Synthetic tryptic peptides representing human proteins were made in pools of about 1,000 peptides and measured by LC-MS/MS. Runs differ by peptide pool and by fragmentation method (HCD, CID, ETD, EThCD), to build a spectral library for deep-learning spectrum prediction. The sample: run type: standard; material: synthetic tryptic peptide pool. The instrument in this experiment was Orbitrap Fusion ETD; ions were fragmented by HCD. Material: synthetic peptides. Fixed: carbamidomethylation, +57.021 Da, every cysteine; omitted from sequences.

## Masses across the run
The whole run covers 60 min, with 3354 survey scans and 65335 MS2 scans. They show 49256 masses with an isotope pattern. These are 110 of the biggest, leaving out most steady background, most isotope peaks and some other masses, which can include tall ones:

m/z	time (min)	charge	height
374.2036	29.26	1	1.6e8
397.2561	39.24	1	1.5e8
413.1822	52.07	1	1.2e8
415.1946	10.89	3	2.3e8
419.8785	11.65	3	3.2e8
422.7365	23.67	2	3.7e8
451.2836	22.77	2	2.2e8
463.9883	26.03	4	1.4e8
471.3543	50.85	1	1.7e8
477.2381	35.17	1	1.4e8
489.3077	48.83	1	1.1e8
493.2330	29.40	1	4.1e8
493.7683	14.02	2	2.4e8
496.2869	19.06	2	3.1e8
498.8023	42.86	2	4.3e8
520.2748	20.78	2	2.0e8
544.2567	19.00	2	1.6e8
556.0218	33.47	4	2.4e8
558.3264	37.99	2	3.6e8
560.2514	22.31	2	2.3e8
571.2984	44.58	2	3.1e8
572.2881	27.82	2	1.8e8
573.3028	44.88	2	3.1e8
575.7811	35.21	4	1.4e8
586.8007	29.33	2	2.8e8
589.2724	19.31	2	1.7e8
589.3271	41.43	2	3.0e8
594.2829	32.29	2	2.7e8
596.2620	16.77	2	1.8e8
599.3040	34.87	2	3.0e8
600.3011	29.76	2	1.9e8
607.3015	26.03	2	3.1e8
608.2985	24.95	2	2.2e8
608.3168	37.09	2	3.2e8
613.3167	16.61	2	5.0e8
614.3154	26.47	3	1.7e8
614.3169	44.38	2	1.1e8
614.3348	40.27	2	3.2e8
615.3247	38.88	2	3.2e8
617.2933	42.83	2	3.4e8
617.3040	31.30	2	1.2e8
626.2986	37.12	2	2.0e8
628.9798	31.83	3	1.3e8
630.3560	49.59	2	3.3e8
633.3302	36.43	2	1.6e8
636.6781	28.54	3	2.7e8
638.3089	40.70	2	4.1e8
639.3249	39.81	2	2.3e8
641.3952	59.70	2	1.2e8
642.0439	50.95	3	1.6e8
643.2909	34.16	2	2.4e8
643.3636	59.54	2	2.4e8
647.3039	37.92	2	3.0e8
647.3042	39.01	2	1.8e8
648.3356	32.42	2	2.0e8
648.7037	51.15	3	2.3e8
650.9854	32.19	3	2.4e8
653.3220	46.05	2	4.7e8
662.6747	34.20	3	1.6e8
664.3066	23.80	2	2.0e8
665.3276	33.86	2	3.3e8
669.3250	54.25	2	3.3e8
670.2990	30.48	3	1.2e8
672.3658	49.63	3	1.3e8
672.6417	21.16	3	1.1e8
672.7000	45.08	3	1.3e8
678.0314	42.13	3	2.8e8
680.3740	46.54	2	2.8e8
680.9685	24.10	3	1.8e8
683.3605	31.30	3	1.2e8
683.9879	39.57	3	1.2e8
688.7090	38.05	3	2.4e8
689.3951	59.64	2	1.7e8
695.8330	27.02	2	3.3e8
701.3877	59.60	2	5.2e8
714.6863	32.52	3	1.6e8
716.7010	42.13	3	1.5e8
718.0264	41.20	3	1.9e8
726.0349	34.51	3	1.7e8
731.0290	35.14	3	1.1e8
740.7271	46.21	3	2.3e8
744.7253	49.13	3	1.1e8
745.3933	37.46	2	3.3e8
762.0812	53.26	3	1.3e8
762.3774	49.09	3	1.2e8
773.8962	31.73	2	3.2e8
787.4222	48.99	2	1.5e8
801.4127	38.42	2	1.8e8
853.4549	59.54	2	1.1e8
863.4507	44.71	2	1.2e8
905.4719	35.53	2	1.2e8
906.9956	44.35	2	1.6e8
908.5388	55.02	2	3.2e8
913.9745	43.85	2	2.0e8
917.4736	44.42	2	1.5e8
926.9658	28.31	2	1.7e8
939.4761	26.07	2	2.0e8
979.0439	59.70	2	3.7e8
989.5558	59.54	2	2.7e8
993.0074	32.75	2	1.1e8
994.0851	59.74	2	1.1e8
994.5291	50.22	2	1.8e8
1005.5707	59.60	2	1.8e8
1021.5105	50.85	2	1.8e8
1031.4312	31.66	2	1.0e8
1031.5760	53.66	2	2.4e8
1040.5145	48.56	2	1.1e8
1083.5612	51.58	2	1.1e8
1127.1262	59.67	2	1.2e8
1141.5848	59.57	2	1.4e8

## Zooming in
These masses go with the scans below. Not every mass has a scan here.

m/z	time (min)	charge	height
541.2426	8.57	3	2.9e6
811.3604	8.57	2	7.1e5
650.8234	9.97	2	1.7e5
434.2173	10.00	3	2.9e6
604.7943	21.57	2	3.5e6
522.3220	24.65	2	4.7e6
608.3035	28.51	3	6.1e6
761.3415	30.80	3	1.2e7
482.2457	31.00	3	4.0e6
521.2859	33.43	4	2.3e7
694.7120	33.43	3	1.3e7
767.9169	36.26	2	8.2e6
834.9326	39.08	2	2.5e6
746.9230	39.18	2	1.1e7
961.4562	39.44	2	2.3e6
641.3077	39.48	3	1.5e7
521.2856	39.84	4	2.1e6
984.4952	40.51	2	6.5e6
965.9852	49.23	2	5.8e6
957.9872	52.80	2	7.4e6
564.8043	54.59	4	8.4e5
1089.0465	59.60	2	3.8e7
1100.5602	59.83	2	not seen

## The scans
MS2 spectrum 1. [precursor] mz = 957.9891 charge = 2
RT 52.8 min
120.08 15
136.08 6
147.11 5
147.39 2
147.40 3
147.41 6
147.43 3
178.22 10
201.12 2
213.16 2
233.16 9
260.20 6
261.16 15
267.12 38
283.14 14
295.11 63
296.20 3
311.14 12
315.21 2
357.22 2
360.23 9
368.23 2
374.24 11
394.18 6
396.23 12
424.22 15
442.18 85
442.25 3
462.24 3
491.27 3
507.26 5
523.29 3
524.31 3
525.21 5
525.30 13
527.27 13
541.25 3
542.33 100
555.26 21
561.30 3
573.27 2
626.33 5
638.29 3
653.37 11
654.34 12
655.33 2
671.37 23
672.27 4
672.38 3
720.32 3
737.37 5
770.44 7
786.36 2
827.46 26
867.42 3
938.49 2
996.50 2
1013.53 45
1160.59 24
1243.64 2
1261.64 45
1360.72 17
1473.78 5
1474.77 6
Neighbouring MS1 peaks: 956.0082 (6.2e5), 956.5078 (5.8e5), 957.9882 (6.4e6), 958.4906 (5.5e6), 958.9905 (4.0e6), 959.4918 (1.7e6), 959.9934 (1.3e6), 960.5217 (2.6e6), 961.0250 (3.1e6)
Matches:
- MYFLVTFGEGVEPANLK: confident, 99%
Fragment assignments: imm(F) (120.08), imm(Y) (136.08), y1 (147.11), int VT (201.12), int LV (213.16), int FL-CO (233.16), y2 (260.20), int FL (261.16), a2 (267.12), int PAN (283.14), b2 (295.11), int YF (311.14), y3-NH3 (357.22), int FLV (360.23), y3 (374.24), int PANL (396.23), int YFL (424.22), b3 (442.18), int YFLV (523.29), y5-NH3 (525.30), a4 (527.27), y5 (542.33), b4 (555.26), y6-H2O (653.37), y6 (671.37), y6 iso1 (672.38), b6-H2O (737.37), y7 (770.44), y8 (827.46), y9-H2O (938.49), y10-NH3 (996.50), y10 (1013.53), y11 (1160.59), y12-H2O (1243.64), y12 (1261.64), y13 (1360.72), y14 (1473.78), y14 iso1 (1474.77)

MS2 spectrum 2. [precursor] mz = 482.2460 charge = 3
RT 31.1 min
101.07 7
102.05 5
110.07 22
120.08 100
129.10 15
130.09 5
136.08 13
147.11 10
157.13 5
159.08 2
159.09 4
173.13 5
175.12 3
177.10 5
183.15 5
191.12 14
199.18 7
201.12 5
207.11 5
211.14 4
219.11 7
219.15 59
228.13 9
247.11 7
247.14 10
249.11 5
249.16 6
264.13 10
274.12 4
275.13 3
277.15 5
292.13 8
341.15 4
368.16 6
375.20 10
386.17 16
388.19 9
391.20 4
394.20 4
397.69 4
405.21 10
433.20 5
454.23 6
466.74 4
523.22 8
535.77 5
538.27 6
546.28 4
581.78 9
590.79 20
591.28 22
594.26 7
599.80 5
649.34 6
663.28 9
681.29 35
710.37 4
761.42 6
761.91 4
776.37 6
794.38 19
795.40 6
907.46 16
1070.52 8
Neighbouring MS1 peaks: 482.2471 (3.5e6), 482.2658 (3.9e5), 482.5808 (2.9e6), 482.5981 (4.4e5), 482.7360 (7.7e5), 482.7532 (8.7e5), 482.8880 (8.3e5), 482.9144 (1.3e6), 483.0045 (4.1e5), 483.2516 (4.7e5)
Matches:
- FVQYLISAHHTE: confident, 99%
Fragment assignments: imm(Q) (101.07), imm(E) (102.05), imm(H) (110.07), imm(F) (120.08), imm(Y) (136.08), int SA (159.08), int IS-CO (173.13), int IS (201.12), a2 (219.15), int VQ (228.13), b2 (247.14), y2 (249.11), int YL-CO (249.16), int QY-CO (264.13), int HH (275.13), int YL (277.15), int QY (292.13), y6²⁺ (341.15), y3-H2O (368.16), b3 (375.20), y3 (386.17), int VQY (391.20), y7²⁺ (397.69), int QYL (405.21), int SAHH (433.20), y8²⁺ (454.23), y4 (523.22), y9²⁺ (535.77), b4 (538.27), y10-H2O²⁺ (590.79), y10-NH3²⁺ (591.28), y5 (594.26), y10²⁺ (599.80), b11²⁺ (649.34), y6-H2O (663.28), y6 (681.29), y7-H2O (776.37), y7 (794.38), y8 (907.46), y9 (1070.52)

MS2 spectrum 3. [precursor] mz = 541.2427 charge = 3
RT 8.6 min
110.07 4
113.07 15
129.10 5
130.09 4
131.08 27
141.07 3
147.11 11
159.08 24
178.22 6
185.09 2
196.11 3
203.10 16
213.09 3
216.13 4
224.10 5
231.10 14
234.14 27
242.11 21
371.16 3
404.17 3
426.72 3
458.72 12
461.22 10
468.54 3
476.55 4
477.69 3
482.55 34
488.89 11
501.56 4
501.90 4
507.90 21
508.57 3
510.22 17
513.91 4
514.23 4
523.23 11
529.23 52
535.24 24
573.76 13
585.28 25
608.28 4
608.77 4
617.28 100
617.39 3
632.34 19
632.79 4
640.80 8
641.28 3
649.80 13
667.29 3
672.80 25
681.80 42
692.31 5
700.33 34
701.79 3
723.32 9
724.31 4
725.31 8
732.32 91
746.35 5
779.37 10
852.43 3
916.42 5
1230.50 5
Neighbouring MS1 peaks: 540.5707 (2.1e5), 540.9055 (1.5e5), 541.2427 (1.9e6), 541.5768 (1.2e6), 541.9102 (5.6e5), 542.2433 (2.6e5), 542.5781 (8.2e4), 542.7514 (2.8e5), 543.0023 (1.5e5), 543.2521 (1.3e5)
Matches:
- GTTESTEHM[+15.9949]GQNVSK: confident, 99%
Fragment assignments: imm(H) (110.07), y1-H2O (129.10), y1-NH3 (130.09), a2 (131.08), b2-H2O (141.07), y1 (147.11), b2 (159.08), int TT-H2O (185.09), int TT (203.10), int TE-H2O (213.09), y2-H2O (216.13), int TE (231.10), y2 (234.14), b3-H2O (242.11), b4-H2O (371.16), y8-CH4SO²⁺ (426.72), y8²⁺ (458.72), y9-H2O²⁺ (514.23), y9²⁺ (523.23), precursor-H2O³⁺ (535.24), y10²⁺ (573.76), y11-CH4SO²⁺ (585.28), y11-H2O²⁺ (608.28), y11-NH3²⁺ (608.77), y11²⁺ (617.28), y6 (632.34), y12-CH4SO²⁺ (649.80), y12-H2O²⁺ (672.80), y12²⁺ (681.80), y13-CH4SO²⁺ (700.33), y13-H2O²⁺ (723.32), y13²⁺ (732.32), y7 (779.37), y8-CH4SO (852.43), y8 (916.42)

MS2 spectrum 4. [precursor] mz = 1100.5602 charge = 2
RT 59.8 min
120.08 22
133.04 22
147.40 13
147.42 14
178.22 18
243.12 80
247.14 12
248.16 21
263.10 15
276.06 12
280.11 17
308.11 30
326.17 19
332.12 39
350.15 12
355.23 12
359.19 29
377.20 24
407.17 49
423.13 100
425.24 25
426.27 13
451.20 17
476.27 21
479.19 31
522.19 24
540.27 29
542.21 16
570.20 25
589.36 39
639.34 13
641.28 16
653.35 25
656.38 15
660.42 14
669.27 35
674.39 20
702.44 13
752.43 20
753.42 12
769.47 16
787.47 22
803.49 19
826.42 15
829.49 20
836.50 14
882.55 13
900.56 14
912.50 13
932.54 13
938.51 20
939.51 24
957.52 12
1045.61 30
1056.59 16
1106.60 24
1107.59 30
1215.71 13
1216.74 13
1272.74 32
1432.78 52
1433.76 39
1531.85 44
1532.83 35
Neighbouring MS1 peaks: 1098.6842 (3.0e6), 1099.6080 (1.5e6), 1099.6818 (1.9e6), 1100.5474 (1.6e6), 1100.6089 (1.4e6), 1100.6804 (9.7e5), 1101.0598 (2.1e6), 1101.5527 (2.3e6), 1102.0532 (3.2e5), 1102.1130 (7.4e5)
Matches:
- FDCFVVCGGILETILVETK: confident, 99%
Fragment assignments: imm(F) (120.08), imm(C(cam)) (133.04), y2 (248.16), b2 (263.10), y3-H2O (359.19), y3 (377.20), int CFV (407.17), b3 (423.13), y4 (476.27), int DCFV (522.19), a4 (542.21), b4 (570.20), y5 (589.36), a5 (641.28), b5 (669.27), y6 (702.44), y7 (803.49), y8 (932.54), y9 (1045.61), y11 (1215.71), y12 (1272.74), y13 (1432.78), y13 iso1 (1433.76), y14 (1531.85)

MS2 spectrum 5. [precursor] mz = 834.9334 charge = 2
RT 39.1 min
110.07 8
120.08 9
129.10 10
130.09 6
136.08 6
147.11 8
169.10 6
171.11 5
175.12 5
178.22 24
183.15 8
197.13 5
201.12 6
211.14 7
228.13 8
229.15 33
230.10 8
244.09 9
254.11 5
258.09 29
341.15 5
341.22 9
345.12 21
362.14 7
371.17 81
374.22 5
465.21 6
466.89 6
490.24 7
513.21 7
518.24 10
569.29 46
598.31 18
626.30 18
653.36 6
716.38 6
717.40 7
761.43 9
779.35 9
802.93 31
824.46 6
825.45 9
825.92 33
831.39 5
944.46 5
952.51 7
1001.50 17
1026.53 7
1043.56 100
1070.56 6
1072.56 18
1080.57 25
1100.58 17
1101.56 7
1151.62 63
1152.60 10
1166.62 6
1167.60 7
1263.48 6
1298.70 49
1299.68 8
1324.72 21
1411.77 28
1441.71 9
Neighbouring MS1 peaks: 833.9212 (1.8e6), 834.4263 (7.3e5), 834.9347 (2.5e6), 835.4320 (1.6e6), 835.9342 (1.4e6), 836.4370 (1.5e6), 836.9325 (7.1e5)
Matches:
- CPLFAQQRVPEGGPL: confident, 99%
Fragment assignments: imm(F) (120.08), int VP (197.13), y2-H2O (211.14), y2 (229.15), a2 (230.10), int EGG (244.09), b2 (258.09), int PEGG (341.15), b3 (371.17), a4 (490.24), b4 (518.24), y6 (569.29), y8 (824.46), precursor-H2O²⁺ (825.92), y9 (952.51), b8 (1001.50), a9 (1072.56), y10 (1080.57), b9 (1100.58), b9 iso1 (1101.56), y11 (1151.62), y11 iso1 (1152.60), y12 (1298.70), y13 (1411.77)

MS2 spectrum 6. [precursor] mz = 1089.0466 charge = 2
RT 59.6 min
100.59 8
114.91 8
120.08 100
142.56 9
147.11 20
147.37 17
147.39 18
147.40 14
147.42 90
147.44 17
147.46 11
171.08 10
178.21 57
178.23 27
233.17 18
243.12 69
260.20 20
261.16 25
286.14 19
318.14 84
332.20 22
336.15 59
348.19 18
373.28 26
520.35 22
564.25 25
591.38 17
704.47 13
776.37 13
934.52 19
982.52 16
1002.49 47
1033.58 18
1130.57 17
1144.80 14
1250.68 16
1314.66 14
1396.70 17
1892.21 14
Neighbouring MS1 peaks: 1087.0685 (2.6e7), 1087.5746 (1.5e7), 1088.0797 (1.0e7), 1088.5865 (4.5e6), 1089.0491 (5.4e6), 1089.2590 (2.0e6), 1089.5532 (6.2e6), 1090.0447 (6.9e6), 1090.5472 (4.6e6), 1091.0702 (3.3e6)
Matches:
- TSFLAFNM[+15.9949]DTVDDLAFLLK: confident, 99%
Fragment assignments: imm(F) (120.08), y1 (147.11), b2-H2O (171.08), int FL-CO (233.17), y2 (260.20), int FL (261.16), b3-H2O (318.14), int FLA (332.20), b3 (336.15), int SFL (348.19), y3 (373.28), y4 (520.35), y5 (591.38), y6 (704.47), y8 (934.52), y9 (1033.58), y12 (1396.70)

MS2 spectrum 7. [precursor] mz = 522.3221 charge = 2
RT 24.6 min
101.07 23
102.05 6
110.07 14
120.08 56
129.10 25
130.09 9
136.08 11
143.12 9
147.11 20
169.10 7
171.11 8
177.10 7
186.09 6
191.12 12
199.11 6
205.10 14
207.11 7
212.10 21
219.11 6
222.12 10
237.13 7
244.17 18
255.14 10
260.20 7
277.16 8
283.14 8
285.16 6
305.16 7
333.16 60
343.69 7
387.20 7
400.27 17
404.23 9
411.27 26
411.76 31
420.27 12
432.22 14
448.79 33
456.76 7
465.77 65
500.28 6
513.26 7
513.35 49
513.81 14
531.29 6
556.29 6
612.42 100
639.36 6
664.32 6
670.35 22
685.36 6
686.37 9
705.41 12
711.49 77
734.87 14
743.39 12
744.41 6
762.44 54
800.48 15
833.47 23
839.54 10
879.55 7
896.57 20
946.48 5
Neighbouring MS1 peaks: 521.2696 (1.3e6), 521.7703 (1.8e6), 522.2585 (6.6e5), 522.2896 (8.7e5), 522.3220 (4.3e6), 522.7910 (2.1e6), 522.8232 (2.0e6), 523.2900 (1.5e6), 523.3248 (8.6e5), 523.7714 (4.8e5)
Matches:
- FGQVVLRPK: confident, 99%
Fragment assignments: imm(Q) (101.07), imm(F) (120.08), y1-H2O (129.10), y1-NH3 (130.09), y1 (147.11), a2 (177.10), int GQ (186.09), b2 (205.10), y2 (244.17), int GQV (285.16), a3 (305.16), b3 (333.16), y3 (400.27), a4 (404.23), y7-NH3²⁺ (411.76), y7²⁺ (420.27), b4 (432.22), y8²⁺ (448.79), y4 (513.35), precursor-NH3²⁺ (513.81), b5 (531.29), y5 (612.42), y6 (711.49), b7 (800.48), y7 (839.54), y8 (896.57)

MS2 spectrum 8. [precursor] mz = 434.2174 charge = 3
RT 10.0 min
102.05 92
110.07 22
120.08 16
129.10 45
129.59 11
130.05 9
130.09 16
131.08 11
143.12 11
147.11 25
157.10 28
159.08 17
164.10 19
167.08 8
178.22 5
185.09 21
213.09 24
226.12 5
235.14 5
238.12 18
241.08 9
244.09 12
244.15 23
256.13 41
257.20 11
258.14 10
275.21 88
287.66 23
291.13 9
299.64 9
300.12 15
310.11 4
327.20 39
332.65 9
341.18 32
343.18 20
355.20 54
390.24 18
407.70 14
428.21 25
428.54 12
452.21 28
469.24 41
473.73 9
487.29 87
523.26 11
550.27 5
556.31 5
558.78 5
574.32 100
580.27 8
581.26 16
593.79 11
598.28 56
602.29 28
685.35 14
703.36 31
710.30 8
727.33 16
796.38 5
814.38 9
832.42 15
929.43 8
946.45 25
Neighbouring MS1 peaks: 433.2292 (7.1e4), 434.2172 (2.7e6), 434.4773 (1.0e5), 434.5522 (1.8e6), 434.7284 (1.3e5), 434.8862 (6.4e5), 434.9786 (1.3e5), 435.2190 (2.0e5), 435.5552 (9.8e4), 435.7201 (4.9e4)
Matches:
- PSAVNEESPDKK: confident, 99%
Fragment assignments: imm(E) (102.05), y1-H2O (129.10), y2-NH3²⁺ (129.59), y1-NH3 (130.09), int SA-CO (131.08), y1 (147.11), a2 (157.10), int SA (159.08), b2-H2O (167.08), b2 (185.09), int PD (213.09), y4-H2O²⁺ (235.14), b3-H2O (238.12), int NE (244.09), y4²⁺ (244.15), b3 (256.13), y2-H2O (257.20), int SAV (258.14), y2 (275.21), y5²⁺ (287.66), int SPD (300.12), a4 (327.20), int PDK (341.18), y6-H2O²⁺ (343.18), b4 (355.20), y3 (390.24), y7-H2O²⁺ (407.70), precursor-H2O³⁺ (428.21), precursor-NH3³⁺ (428.54), b5-NH3 (452.21), b5 (469.24), y8²⁺ (473.73), y4 (487.29), y9²⁺ (523.26), y10-NH3²⁺ (550.27), y5-H2O (556.31), y10²⁺ (558.78), y5 (574.32), b6-H2O (580.27), b6-NH3 (581.26), y11-NH3²⁺ (593.79), b6 (598.28), y11²⁺ (602.29), y6-H2O (685.35), y6 (703.36), b7-NH3 (710.30), b7 (727.33), y7 (832.42), y8-NH3 (929.43), y8 (946.45)

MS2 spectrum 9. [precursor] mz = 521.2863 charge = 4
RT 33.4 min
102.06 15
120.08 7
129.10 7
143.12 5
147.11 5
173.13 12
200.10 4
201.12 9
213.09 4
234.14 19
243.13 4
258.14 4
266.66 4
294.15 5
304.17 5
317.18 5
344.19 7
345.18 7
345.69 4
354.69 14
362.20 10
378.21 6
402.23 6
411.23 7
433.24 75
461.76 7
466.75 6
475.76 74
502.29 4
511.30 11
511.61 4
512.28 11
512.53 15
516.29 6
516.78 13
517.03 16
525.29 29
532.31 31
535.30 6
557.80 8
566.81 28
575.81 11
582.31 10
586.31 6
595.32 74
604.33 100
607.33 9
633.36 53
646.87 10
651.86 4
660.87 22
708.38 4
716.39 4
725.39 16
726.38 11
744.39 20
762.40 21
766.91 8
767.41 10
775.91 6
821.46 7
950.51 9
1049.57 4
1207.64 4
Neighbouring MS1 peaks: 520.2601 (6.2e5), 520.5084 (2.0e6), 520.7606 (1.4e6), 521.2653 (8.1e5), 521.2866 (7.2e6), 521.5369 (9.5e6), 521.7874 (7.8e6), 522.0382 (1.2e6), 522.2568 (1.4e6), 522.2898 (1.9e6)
Matches:
- ARELHTLEVTGLETVAQSK: confident, 99%
Fragment assignments: imm(E) (102.06), y1-H2O (129.10), y1 (147.11), int VT-CO (173.13), int AQ (200.10), int VT (201.12), y2 (234.14), int EL (243.13), y5-NH3²⁺ (258.14), y5²⁺ (266.66), b5²⁺ (304.17), y6²⁺ (317.18), y3-H2O (344.19), y3-NH3 (345.18), b6-H2O²⁺ (345.69), b6²⁺ (354.69), y3 (362.20), b7-H2O²⁺ (402.23), b7²⁺ (411.23), y4 (433.24), y9²⁺ (466.75), b8²⁺ (475.76), b9-H2O²⁺ (516.29), precursor-H2O⁴⁺ (516.78), precursor-NH3⁴⁺ (517.03), b9²⁺ (525.29), y5 (532.31), y11-H2O²⁺ (557.80), y11²⁺ (566.81), b10²⁺ (575.81), b11-H2O²⁺ (595.32), b11²⁺ (604.33), b5 (607.33), y6 (633.36), b12-H2O²⁺ (651.86), b12²⁺ (660.87), b6 (708.38), b13-H2O²⁺ (716.39), b13²⁺ (725.39), y7-H2O (744.39), y7 (762.40), b14-H2O²⁺ (766.91), b14-H2O²⁺ iso1 (767.41), b14²⁺ (775.91), b7 (821.46), b8 (950.51), b9 (1049.57), b11 (1207.64)

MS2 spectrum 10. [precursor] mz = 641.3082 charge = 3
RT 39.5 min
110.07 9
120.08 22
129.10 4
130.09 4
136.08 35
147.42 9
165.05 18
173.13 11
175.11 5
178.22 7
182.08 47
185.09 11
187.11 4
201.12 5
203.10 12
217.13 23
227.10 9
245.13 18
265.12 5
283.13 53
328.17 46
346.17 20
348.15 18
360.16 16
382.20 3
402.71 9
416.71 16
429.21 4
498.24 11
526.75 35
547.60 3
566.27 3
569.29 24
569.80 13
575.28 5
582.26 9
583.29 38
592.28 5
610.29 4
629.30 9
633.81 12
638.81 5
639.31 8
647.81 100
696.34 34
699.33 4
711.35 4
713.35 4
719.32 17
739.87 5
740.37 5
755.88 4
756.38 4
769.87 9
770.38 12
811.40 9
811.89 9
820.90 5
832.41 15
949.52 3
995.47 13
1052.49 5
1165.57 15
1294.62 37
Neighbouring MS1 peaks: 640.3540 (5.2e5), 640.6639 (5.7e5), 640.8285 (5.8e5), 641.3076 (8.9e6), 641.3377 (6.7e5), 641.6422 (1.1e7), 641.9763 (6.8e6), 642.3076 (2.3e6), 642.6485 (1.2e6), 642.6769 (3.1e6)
Matches:
- GTSHQAHLYGLEPFTTY: confident, 99%
Fragment assignments: imm(H) (110.07), imm(F) (120.08), imm(Y) (136.08), int TT-CO (175.11), y1 (182.08), int TT-H2O (185.09), int TT (203.10), int PF-CO (217.13), int EP (227.10), int PF (245.13), y2-H2O (265.12), y2 (283.13), int PFT-H2O (328.17), int PFT (346.17), b7²⁺ (360.16), b8²⁺ (416.71), b9²⁺ (498.24), b10²⁺ (526.75), b6 (582.26), b11²⁺ (583.29), y5-H2O (610.29), b12-H2O²⁺ (638.81), b12²⁺ (647.81), b13²⁺ (696.34), b7 (719.32), b14²⁺ (769.87), y13²⁺ (770.38), b15-H2O²⁺ (811.40), b15-NH3²⁺ (811.89), b8 (832.41), b9 (995.47), b10 (1052.49), b11 (1165.57), b12 (1294.62)

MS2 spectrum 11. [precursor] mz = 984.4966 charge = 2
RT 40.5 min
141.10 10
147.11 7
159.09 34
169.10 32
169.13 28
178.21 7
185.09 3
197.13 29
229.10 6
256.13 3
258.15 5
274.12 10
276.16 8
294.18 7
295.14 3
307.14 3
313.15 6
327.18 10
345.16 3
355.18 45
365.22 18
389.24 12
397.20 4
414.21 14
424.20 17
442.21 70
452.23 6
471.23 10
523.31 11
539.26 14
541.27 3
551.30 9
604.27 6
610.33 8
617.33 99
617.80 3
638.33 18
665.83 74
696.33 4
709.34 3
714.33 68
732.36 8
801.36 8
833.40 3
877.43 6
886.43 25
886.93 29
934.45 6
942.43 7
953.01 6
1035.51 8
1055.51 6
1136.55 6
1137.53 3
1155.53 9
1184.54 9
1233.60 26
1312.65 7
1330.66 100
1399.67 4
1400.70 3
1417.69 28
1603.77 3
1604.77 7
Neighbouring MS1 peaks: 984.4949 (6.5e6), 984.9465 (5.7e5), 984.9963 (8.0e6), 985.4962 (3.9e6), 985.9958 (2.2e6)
Matches:
- PVPAWSPPTTTTDPMLEK: confident, 99%
Fragment assignments: int PA-CO (141.10), y1 (147.11), imm(W) (159.09), int PA (169.10), a2 (169.13), int SP (185.09), b2 (197.13), int PM (229.10), y2-H2O (258.15), int WS (274.12), y2 (276.16), b3 (294.18), int AWS (345.16), int PAW (355.18), b4 (365.22), y3 (389.24), int PAWS (442.21), int PMLE (471.23), a5 (523.31), int PAWSP (539.26), b5 (551.30), a6 (610.33), y5 (617.33), b6 (638.33), y12²⁺ (665.83), y13²⁺ (709.34), y6 (732.36), y16-H2O²⁺ (877.43), y16²⁺ (886.43), y16²⁺ iso1 (886.93), y8 (934.45), y9 (1035.51), y10 (1136.55), y11 (1233.60), y12-H2O (1312.65), y12 (1330.66), y13-H2O (1399.67), y13 (1417.69), y14 (1603.77)

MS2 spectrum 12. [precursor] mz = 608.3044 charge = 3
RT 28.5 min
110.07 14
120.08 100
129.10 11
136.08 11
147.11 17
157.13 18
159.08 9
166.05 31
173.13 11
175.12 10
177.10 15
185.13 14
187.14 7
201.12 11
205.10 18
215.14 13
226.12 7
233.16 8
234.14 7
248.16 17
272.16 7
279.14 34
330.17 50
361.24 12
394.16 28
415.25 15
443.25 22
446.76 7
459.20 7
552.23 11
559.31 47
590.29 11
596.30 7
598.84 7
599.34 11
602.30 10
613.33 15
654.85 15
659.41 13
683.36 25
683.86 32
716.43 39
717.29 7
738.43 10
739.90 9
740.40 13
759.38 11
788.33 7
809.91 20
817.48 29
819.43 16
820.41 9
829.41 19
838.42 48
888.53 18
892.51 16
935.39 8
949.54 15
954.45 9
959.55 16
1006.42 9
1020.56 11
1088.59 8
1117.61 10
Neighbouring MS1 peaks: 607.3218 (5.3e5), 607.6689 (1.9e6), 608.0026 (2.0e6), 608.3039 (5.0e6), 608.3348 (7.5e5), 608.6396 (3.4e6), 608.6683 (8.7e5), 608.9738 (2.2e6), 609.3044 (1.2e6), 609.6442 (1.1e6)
Matches:
- GTYEHFEAATGGQLLTK: confident, 99%
Fragment assignments: imm(H) (110.07), imm(F) (120.08), y1-H2O (129.10), imm(Y) (136.08), y1 (147.11), b2 (159.08), y2 (248.16), y3 (361.24), int TYE (394.16), b8-H2O²⁺ (459.20), precursor-H2O³⁺ (602.30), y6 (659.41), y7 (716.43), b6-H2O (717.29), y8 (817.48), y9 (888.53), b8 (935.39), y10 (959.55), b9 (1006.42), y11 (1088.59)

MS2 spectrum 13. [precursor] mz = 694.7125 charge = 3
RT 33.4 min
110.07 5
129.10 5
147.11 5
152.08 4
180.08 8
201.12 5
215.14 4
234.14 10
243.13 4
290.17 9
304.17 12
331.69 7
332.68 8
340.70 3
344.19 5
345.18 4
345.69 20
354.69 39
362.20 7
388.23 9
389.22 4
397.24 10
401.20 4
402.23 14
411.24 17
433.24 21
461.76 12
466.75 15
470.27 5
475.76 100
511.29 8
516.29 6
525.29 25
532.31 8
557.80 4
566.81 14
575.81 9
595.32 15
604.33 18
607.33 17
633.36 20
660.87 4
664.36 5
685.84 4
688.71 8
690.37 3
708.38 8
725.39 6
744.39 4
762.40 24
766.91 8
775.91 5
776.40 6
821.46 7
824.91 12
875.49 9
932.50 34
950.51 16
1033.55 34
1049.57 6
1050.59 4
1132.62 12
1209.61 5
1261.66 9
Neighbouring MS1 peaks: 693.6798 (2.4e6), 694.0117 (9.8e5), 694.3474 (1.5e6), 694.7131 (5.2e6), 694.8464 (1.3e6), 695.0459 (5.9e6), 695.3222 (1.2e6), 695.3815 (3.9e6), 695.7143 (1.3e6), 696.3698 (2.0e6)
Same neutral mass as scan 9, in a different charge state and at about the same time. Recurring here: scan 9's y1, y2, y3, y4, y5, y6, y7 and y11²⁺.
Matches:
- ARELHTLEVTGLETVAQSK: confident, 99%
Fragment assignments: imm(H) (110.07), y1-H2O (129.10), y1 (147.11), int VT (201.12), int TL (215.14), y2 (234.14), int EL (243.13), b5²⁺ (304.17), y3-H2O (344.19), y3-NH3 (345.18), b6-H2O²⁺ (345.69), b6²⁺ (354.69), y3 (362.20), int TGLE (401.20), b7-H2O²⁺ (402.23), b7²⁺ (411.24), y4 (433.24), b4 (470.27), b8²⁺ (475.76), b9-H2O²⁺ (516.29), b9²⁺ (525.29), y5 (532.31), y11²⁺ (566.81), b10²⁺ (575.81), b11-H2O²⁺ (595.32), b11²⁺ (604.33), b5 (607.33), y6 (633.36), b12²⁺ (660.87), precursor-H2O³⁺ (688.71), b6-H2O (690.37), b6 (708.38), b13²⁺ (725.39), y7-H2O (744.39), y7 (762.40), b14-H2O²⁺ (766.91), b14²⁺ (775.91), b14²⁺ iso1 (776.40), b7 (821.46), y8 (875.49), y9 (932.50), b8 (950.51), y10 (1033.55), b9 (1049.57), b9 iso1 (1050.59), y11 (1132.62), y12 (1261.66)

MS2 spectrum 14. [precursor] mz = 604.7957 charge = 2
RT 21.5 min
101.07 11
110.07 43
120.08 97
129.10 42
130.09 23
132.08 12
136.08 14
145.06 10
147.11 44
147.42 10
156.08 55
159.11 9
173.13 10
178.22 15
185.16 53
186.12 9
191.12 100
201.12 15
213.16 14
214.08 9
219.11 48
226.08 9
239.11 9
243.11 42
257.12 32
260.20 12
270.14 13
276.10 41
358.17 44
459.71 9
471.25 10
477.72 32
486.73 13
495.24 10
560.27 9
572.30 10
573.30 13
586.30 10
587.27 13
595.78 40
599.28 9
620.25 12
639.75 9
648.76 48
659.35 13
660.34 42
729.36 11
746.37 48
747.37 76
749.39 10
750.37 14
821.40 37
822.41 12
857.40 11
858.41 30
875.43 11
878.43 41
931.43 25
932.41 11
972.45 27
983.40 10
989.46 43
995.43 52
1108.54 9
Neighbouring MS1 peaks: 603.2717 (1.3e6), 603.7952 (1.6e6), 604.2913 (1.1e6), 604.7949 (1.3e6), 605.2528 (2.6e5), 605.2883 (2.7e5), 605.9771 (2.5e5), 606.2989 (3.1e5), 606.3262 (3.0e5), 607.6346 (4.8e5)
Matches: no peptide assigned

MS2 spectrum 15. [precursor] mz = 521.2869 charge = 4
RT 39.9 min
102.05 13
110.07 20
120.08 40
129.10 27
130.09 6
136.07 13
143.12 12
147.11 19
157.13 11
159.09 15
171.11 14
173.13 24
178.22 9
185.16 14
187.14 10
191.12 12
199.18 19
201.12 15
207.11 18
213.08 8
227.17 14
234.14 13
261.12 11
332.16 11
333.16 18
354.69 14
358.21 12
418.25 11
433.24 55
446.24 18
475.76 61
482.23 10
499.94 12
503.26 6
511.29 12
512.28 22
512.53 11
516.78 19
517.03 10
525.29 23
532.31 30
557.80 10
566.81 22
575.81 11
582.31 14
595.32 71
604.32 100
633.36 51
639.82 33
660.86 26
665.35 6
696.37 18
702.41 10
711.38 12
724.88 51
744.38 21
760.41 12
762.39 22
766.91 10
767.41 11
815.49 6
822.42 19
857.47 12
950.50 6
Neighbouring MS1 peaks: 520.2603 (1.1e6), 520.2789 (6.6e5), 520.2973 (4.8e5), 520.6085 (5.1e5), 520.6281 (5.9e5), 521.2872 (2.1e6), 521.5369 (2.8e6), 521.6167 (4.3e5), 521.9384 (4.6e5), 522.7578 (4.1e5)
Same precursor as scan 9, but 6 min later. Shared peaks include that scan's b12²⁺, y1, y2, y4, y5, y6, y7 and y11²⁺.
Matches:
- ARELHTLEVTGLETVAQSK: confident, 99%
Fragment assignments: imm(E) (102.05), imm(H) (110.07), y1-H2O (129.10), y1-NH3 (130.09), int GL-CO (143.12), y1 (147.11), int GL (171.11), int VT-CO (173.13), int VT (201.12), y2 (234.14), b6²⁺ (354.69), y4 (433.24), b8²⁺ (475.76), precursor-H2O⁴⁺ (516.78), precursor-NH3⁴⁺ (517.03), b9²⁺ (525.29), y5 (532.31), y11-H2O²⁺ (557.80), y11²⁺ (566.81), b10²⁺ (575.81), b11-H2O²⁺ (595.32), b11²⁺ (604.32), y6 (633.36), b12²⁺ (660.86), y7-H2O (744.38), y7 (762.39), b14-H2O²⁺ (766.91), b14-NH3²⁺ (767.41), y8-H2O (857.47), b8 (950.50)

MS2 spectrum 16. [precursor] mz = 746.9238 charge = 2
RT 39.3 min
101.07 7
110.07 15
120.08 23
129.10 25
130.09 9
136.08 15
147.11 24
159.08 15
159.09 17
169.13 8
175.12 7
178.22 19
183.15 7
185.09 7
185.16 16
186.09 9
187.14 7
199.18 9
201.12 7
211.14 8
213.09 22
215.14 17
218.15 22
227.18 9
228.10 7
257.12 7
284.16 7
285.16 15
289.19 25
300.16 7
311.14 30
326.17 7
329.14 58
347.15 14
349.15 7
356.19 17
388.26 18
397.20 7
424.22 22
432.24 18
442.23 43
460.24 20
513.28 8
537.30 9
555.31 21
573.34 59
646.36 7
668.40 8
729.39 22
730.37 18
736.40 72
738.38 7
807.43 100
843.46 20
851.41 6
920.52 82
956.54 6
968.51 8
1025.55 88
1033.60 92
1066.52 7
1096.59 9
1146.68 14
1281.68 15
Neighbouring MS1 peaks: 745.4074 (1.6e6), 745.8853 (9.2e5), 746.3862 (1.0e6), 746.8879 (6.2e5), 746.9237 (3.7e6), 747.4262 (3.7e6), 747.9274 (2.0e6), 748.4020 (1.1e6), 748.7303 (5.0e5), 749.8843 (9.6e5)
Matches:
- ASSTILLAYGQVAAK: confident, 99%
Fragment assignments: imm(Q) (101.07), y1-H2O (129.10), y1-NH3 (130.09), imm(Y) (136.08), y1 (147.11), b2 (159.08), int GQ (186.09), int TI-CO (187.14), int IL-CO (199.18), y2-NH3 (201.12), int TI (215.14), y2 (218.15), int IL (227.18), b3-H2O (228.10), int GQV (285.16), y3 (289.19), b4-H2O (329.14), b4 (347.15), int YGQ (349.15), int GQVA (356.19), y4 (388.26), a5 (432.24), b5-H2O (442.23), b5 (460.24), b6-H2O (555.31), b7-H2O (668.40), y7 (736.40), y8 (807.43), b9 (920.52), y10 (1033.60), y11 (1146.68)

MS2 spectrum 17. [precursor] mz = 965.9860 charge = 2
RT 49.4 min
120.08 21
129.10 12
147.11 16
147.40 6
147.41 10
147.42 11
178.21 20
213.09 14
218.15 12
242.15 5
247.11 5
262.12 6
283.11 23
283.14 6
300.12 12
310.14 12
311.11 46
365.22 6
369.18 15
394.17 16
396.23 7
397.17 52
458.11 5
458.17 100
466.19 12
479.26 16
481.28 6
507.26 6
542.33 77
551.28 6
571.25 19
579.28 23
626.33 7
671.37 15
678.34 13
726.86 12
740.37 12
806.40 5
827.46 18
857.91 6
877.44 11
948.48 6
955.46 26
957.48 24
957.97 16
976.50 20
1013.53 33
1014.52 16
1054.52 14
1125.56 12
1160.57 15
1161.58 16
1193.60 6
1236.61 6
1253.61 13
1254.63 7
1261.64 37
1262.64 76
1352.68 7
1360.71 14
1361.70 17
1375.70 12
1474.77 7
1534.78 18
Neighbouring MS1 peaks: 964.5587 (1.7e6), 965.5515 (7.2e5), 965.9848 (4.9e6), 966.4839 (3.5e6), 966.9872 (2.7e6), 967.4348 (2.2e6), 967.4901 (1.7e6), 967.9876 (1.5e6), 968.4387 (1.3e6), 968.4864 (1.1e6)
Compared with scan 1, this peptide measures about 15.99 Da heavier. The peaks in common include scan 1's y1, y5, y6, y8, y10, y11, y12 and y13. Moved by the same mass: scan 1's b2 to 311.11, b3 to 458.17, b4 to 571.25.
Matches:
- M[+15.9949]YFLVTFGEGVEPANLK: confident, 99%
Fragment assignments: imm(F) (120.08), y1-H2O (129.10), y1 (147.11), b2-CH4SO (247.11), a2 (283.11), int PAN (283.14), b2 (311.11), b3-CH4SO (394.17), int PANL (396.23), b3 (458.17), y10²⁺ (507.26), y5 (542.33), b4 (571.25), y6 (671.37), y8 (827.46), precursor-NH3²⁺ (957.48), precursor-NH3²⁺ iso1 (957.97), y10 (1013.53), y10 iso1 (1014.52), y11 (1160.57), y11 iso1 (1161.58), y12 (1261.64), y13 (1360.71), y13 iso1 (1361.70)

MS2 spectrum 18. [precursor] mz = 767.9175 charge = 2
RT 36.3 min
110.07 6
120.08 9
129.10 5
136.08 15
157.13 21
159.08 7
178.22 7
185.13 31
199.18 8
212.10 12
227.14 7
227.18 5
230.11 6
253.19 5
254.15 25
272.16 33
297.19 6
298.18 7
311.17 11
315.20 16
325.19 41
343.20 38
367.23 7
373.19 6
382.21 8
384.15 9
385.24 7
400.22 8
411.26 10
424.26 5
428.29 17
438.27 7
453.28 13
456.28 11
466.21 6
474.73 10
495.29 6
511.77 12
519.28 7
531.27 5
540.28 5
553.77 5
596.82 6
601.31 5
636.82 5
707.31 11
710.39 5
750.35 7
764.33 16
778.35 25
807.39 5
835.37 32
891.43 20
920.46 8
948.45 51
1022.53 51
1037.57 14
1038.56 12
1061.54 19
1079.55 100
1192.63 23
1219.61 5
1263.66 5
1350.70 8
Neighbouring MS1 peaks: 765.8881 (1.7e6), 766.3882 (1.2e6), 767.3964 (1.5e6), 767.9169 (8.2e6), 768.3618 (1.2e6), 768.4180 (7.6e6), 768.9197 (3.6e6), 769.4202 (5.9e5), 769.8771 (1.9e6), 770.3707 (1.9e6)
Matches:
- LASALGPSQEQHAIL: confident, 99%
Fragment assignments: imm(H) (110.07), a2 (157.13), int AS (159.08), b2 (185.13), int ASA-H2O (212.10), y2-H2O (227.18), int ASA (230.11), b3-H2O (254.15), b3 (272.16), a4 (315.20), b4-H2O (325.19), b4 (343.20), a5 (428.29), b5-H2O (438.27), y4 (453.28), b5 (456.28), int EQHA (466.21), b6-H2O (495.29), y9²⁺ (511.77), y10-H2O²⁺ (531.27), y10²⁺ (540.28), y11²⁺ (596.82), b12-H2O²⁺ (601.31), b13-H2O²⁺ (636.82), int PSQEQH (707.31), y6 (710.39), y9 (1022.53), y10-H2O (1061.54), y10 (1079.55), y11 (1192.63), b12 (1219.61), y13 (1350.70)

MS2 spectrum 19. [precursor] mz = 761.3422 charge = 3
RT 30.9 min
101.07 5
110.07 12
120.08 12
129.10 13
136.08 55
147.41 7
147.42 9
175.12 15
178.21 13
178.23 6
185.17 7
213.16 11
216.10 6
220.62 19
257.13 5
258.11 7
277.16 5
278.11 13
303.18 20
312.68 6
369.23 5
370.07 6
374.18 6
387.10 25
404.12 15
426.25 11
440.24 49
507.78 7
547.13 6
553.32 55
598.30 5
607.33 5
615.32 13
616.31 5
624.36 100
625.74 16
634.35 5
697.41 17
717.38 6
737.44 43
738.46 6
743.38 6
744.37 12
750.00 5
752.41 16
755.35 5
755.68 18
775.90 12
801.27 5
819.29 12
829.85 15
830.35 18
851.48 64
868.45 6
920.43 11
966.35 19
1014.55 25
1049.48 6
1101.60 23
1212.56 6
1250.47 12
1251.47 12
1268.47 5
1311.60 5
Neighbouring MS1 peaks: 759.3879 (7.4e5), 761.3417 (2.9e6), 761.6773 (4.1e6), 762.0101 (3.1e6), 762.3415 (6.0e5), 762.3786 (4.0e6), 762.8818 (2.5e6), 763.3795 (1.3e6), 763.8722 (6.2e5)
Matches: no peptide assigned

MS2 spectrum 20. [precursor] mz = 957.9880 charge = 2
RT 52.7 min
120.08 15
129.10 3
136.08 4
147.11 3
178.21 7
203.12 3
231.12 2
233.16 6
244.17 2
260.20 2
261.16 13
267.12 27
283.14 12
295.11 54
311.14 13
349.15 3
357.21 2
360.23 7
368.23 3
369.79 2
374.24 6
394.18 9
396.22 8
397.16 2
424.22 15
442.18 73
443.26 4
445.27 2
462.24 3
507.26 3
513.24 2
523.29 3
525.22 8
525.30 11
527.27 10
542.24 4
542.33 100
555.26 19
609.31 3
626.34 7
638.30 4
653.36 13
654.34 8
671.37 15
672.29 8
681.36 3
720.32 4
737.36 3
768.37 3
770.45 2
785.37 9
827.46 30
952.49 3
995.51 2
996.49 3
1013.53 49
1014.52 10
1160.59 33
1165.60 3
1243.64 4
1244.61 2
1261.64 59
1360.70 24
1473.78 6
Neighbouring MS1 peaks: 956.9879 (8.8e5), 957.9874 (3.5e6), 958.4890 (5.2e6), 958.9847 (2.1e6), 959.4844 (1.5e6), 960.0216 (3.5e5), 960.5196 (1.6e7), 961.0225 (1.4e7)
The same precursor as scan 1 and at about the same time. Shared peaks include that scan's y6, y7, y8, y10, y11, y12, y13 and y14.
Matches:
- MYFLVTFGEGVEPANLK: confident, 99%
Fragment assignments: imm(F) (120.08), y1-H2O (129.10), imm(Y) (136.08), y1 (147.11), int FL-CO (233.16), y2 (260.20), int FL (261.16), a2 (267.12), int PAN (283.14), b2 (295.11), int YF (311.14), y3-NH3 (357.21), int FLV (360.23), y3 (374.24), int PANL (396.22), int YFL (424.22), b3 (442.18), y4 (445.27), y10²⁺ (507.26), int YFLV (523.29), y5-NH3 (525.30), a4 (527.27), y5 (542.33), b4 (555.26), a5 (626.34), y6-H2O (653.36), b5 (654.34), y6 (671.37), b6-H2O (737.36), y7 (770.45), y8 (827.46), y10-H2O (995.51), y10-NH3 (996.49), y10 (1013.53), y10 iso1 (1014.52), y11 (1160.59), y12-H2O (1243.64), b11 (1244.61), y12 (1261.64), y13 (1360.70), y14 (1473.78)

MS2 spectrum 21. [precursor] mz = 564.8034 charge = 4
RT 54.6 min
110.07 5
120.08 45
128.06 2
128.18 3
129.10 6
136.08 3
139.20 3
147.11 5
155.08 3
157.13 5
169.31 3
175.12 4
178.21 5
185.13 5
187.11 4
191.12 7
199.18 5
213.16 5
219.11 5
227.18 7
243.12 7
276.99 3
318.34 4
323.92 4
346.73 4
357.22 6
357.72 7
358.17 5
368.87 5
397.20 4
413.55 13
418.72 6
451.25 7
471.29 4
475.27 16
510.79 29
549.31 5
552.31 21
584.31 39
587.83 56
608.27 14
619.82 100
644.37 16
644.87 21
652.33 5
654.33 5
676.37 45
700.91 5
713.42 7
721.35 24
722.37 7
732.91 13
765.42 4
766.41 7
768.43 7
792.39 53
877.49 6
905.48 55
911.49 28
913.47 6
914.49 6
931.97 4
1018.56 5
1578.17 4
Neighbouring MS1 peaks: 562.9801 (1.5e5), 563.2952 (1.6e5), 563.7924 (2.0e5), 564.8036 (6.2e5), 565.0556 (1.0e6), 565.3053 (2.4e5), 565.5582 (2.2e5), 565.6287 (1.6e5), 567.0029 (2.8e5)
Matches:
- PPYSYIALIAM[+15.9949]AIAHAPERR: confident, 99%
Fragment assignments: imm(H) (110.07), imm(Y) (136.08), int IA-CO (157.13), y1 (175.12), int IA (185.13), int LI-CO (199.18), int LI (227.18), b3 (358.17), y11³⁺ (413.55), y7²⁺ (418.72), y12³⁺ (451.25), y8²⁺ (475.27), y9²⁺ (510.79), y10-CH4SO²⁺ (552.31), y10²⁺ (584.31), y11-CH4SO²⁺ (587.83), b5 (608.27), y11²⁺ (619.82), y12-CH4SO²⁺ (644.37), y12-CH4SO²⁺ iso1 (644.87), y12²⁺ (676.37), y13-CH4SO²⁺ (700.91), b6 (721.35), b6 iso1 (722.37), y13²⁺ (732.91), y6 (765.42), y14²⁺ (768.43), b7 (792.39), a8 (877.49), b8 (905.48), b9 (1018.56)

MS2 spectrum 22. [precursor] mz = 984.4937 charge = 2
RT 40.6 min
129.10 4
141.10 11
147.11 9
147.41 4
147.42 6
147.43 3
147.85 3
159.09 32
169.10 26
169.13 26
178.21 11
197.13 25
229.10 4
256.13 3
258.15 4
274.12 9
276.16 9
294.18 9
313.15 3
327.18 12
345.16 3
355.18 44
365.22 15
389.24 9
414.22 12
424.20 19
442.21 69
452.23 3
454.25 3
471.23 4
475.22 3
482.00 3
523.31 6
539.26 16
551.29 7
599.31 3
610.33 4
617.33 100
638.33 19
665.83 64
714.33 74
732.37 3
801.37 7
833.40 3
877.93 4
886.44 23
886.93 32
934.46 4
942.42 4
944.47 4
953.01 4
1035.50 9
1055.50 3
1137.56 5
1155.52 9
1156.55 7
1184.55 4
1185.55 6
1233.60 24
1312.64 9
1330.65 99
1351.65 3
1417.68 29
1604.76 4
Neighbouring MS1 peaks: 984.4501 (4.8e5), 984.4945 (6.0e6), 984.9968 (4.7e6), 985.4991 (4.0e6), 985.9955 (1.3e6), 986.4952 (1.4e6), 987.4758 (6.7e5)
The same precursor as scan 11 and at about the same time. The peaks in common include scan 11's y6, y8, y9, y11, y12, y12²⁺, y13 and y16²⁺.
Matches:
- PVPAWSPPTTTTDPMLEK: confident, 99%
Fragment assignments: y1-H2O (129.10), int PA-CO (141.10), y1 (147.11), imm(W) (159.09), int PA (169.10), a2 (169.13), b2 (197.13), int PM (229.10), y2-H2O (258.15), int WS (274.12), y2 (276.16), b3 (294.18), int AWS (345.16), int PAW (355.18), b4 (365.22), y3 (389.24), int PAWS (442.21), int VPAW (454.25), int PMLE (471.23), a5 (523.31), int PAWSP (539.26), b5 (551.29), y5-H2O (599.31), a6 (610.33), y5 (617.33), b6 (638.33), y12²⁺ (665.83), y6-H2O (714.33), y6 (732.37), y7 (833.40), y16-NH3²⁺ (877.93), y16²⁺ (886.44), y16²⁺ iso1 (886.93), y8 (934.46), y9 (1035.50), y11 (1233.60), y12-H2O (1312.64), y12 (1330.65), b13 (1351.65), y13 (1417.68)

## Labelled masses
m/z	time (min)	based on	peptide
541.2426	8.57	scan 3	GTTESTEHM[+15.9949]GQNVSK
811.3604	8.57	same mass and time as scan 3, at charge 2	GTTESTEHM[+15.9949]GQNVSK
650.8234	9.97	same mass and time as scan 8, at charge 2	PSAVNEESPDKK
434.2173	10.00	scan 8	PSAVNEESPDKK
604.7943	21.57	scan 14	unknown
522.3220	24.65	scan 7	FGQVVLRPK
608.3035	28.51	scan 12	GTYEHFEAATGGQLLTK
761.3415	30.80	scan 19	unknown
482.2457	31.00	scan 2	FVQYLISAHHTE
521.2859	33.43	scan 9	ARELHTLEVTGLETVAQSK
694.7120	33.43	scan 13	ARELHTLEVTGLETVAQSK
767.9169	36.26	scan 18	LASALGPSQEQHAIL
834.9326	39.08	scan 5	CPLFAQQRVPEGGPL
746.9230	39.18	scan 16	ASSTILLAYGQVAAK
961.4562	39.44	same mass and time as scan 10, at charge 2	GTSHQAHLYGLEPFTTY
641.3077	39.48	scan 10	GTSHQAHLYGLEPFTTY
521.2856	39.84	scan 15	ARELHTLEVTGLETVAQSK
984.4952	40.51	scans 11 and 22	PVPAWSPPTTTTDPMLEK
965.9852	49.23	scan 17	M[+15.9949]YFLVTFGEGVEPANLK
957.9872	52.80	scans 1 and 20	MYFLVTFGEGVEPANLK
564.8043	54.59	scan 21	PPYSYIALIAM[+15.9949]AIAHAPERR
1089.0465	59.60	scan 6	TSFLAFNM[+15.9949]DTVDDLAFLLK
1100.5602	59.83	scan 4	FDCFVVCGGILETILVETK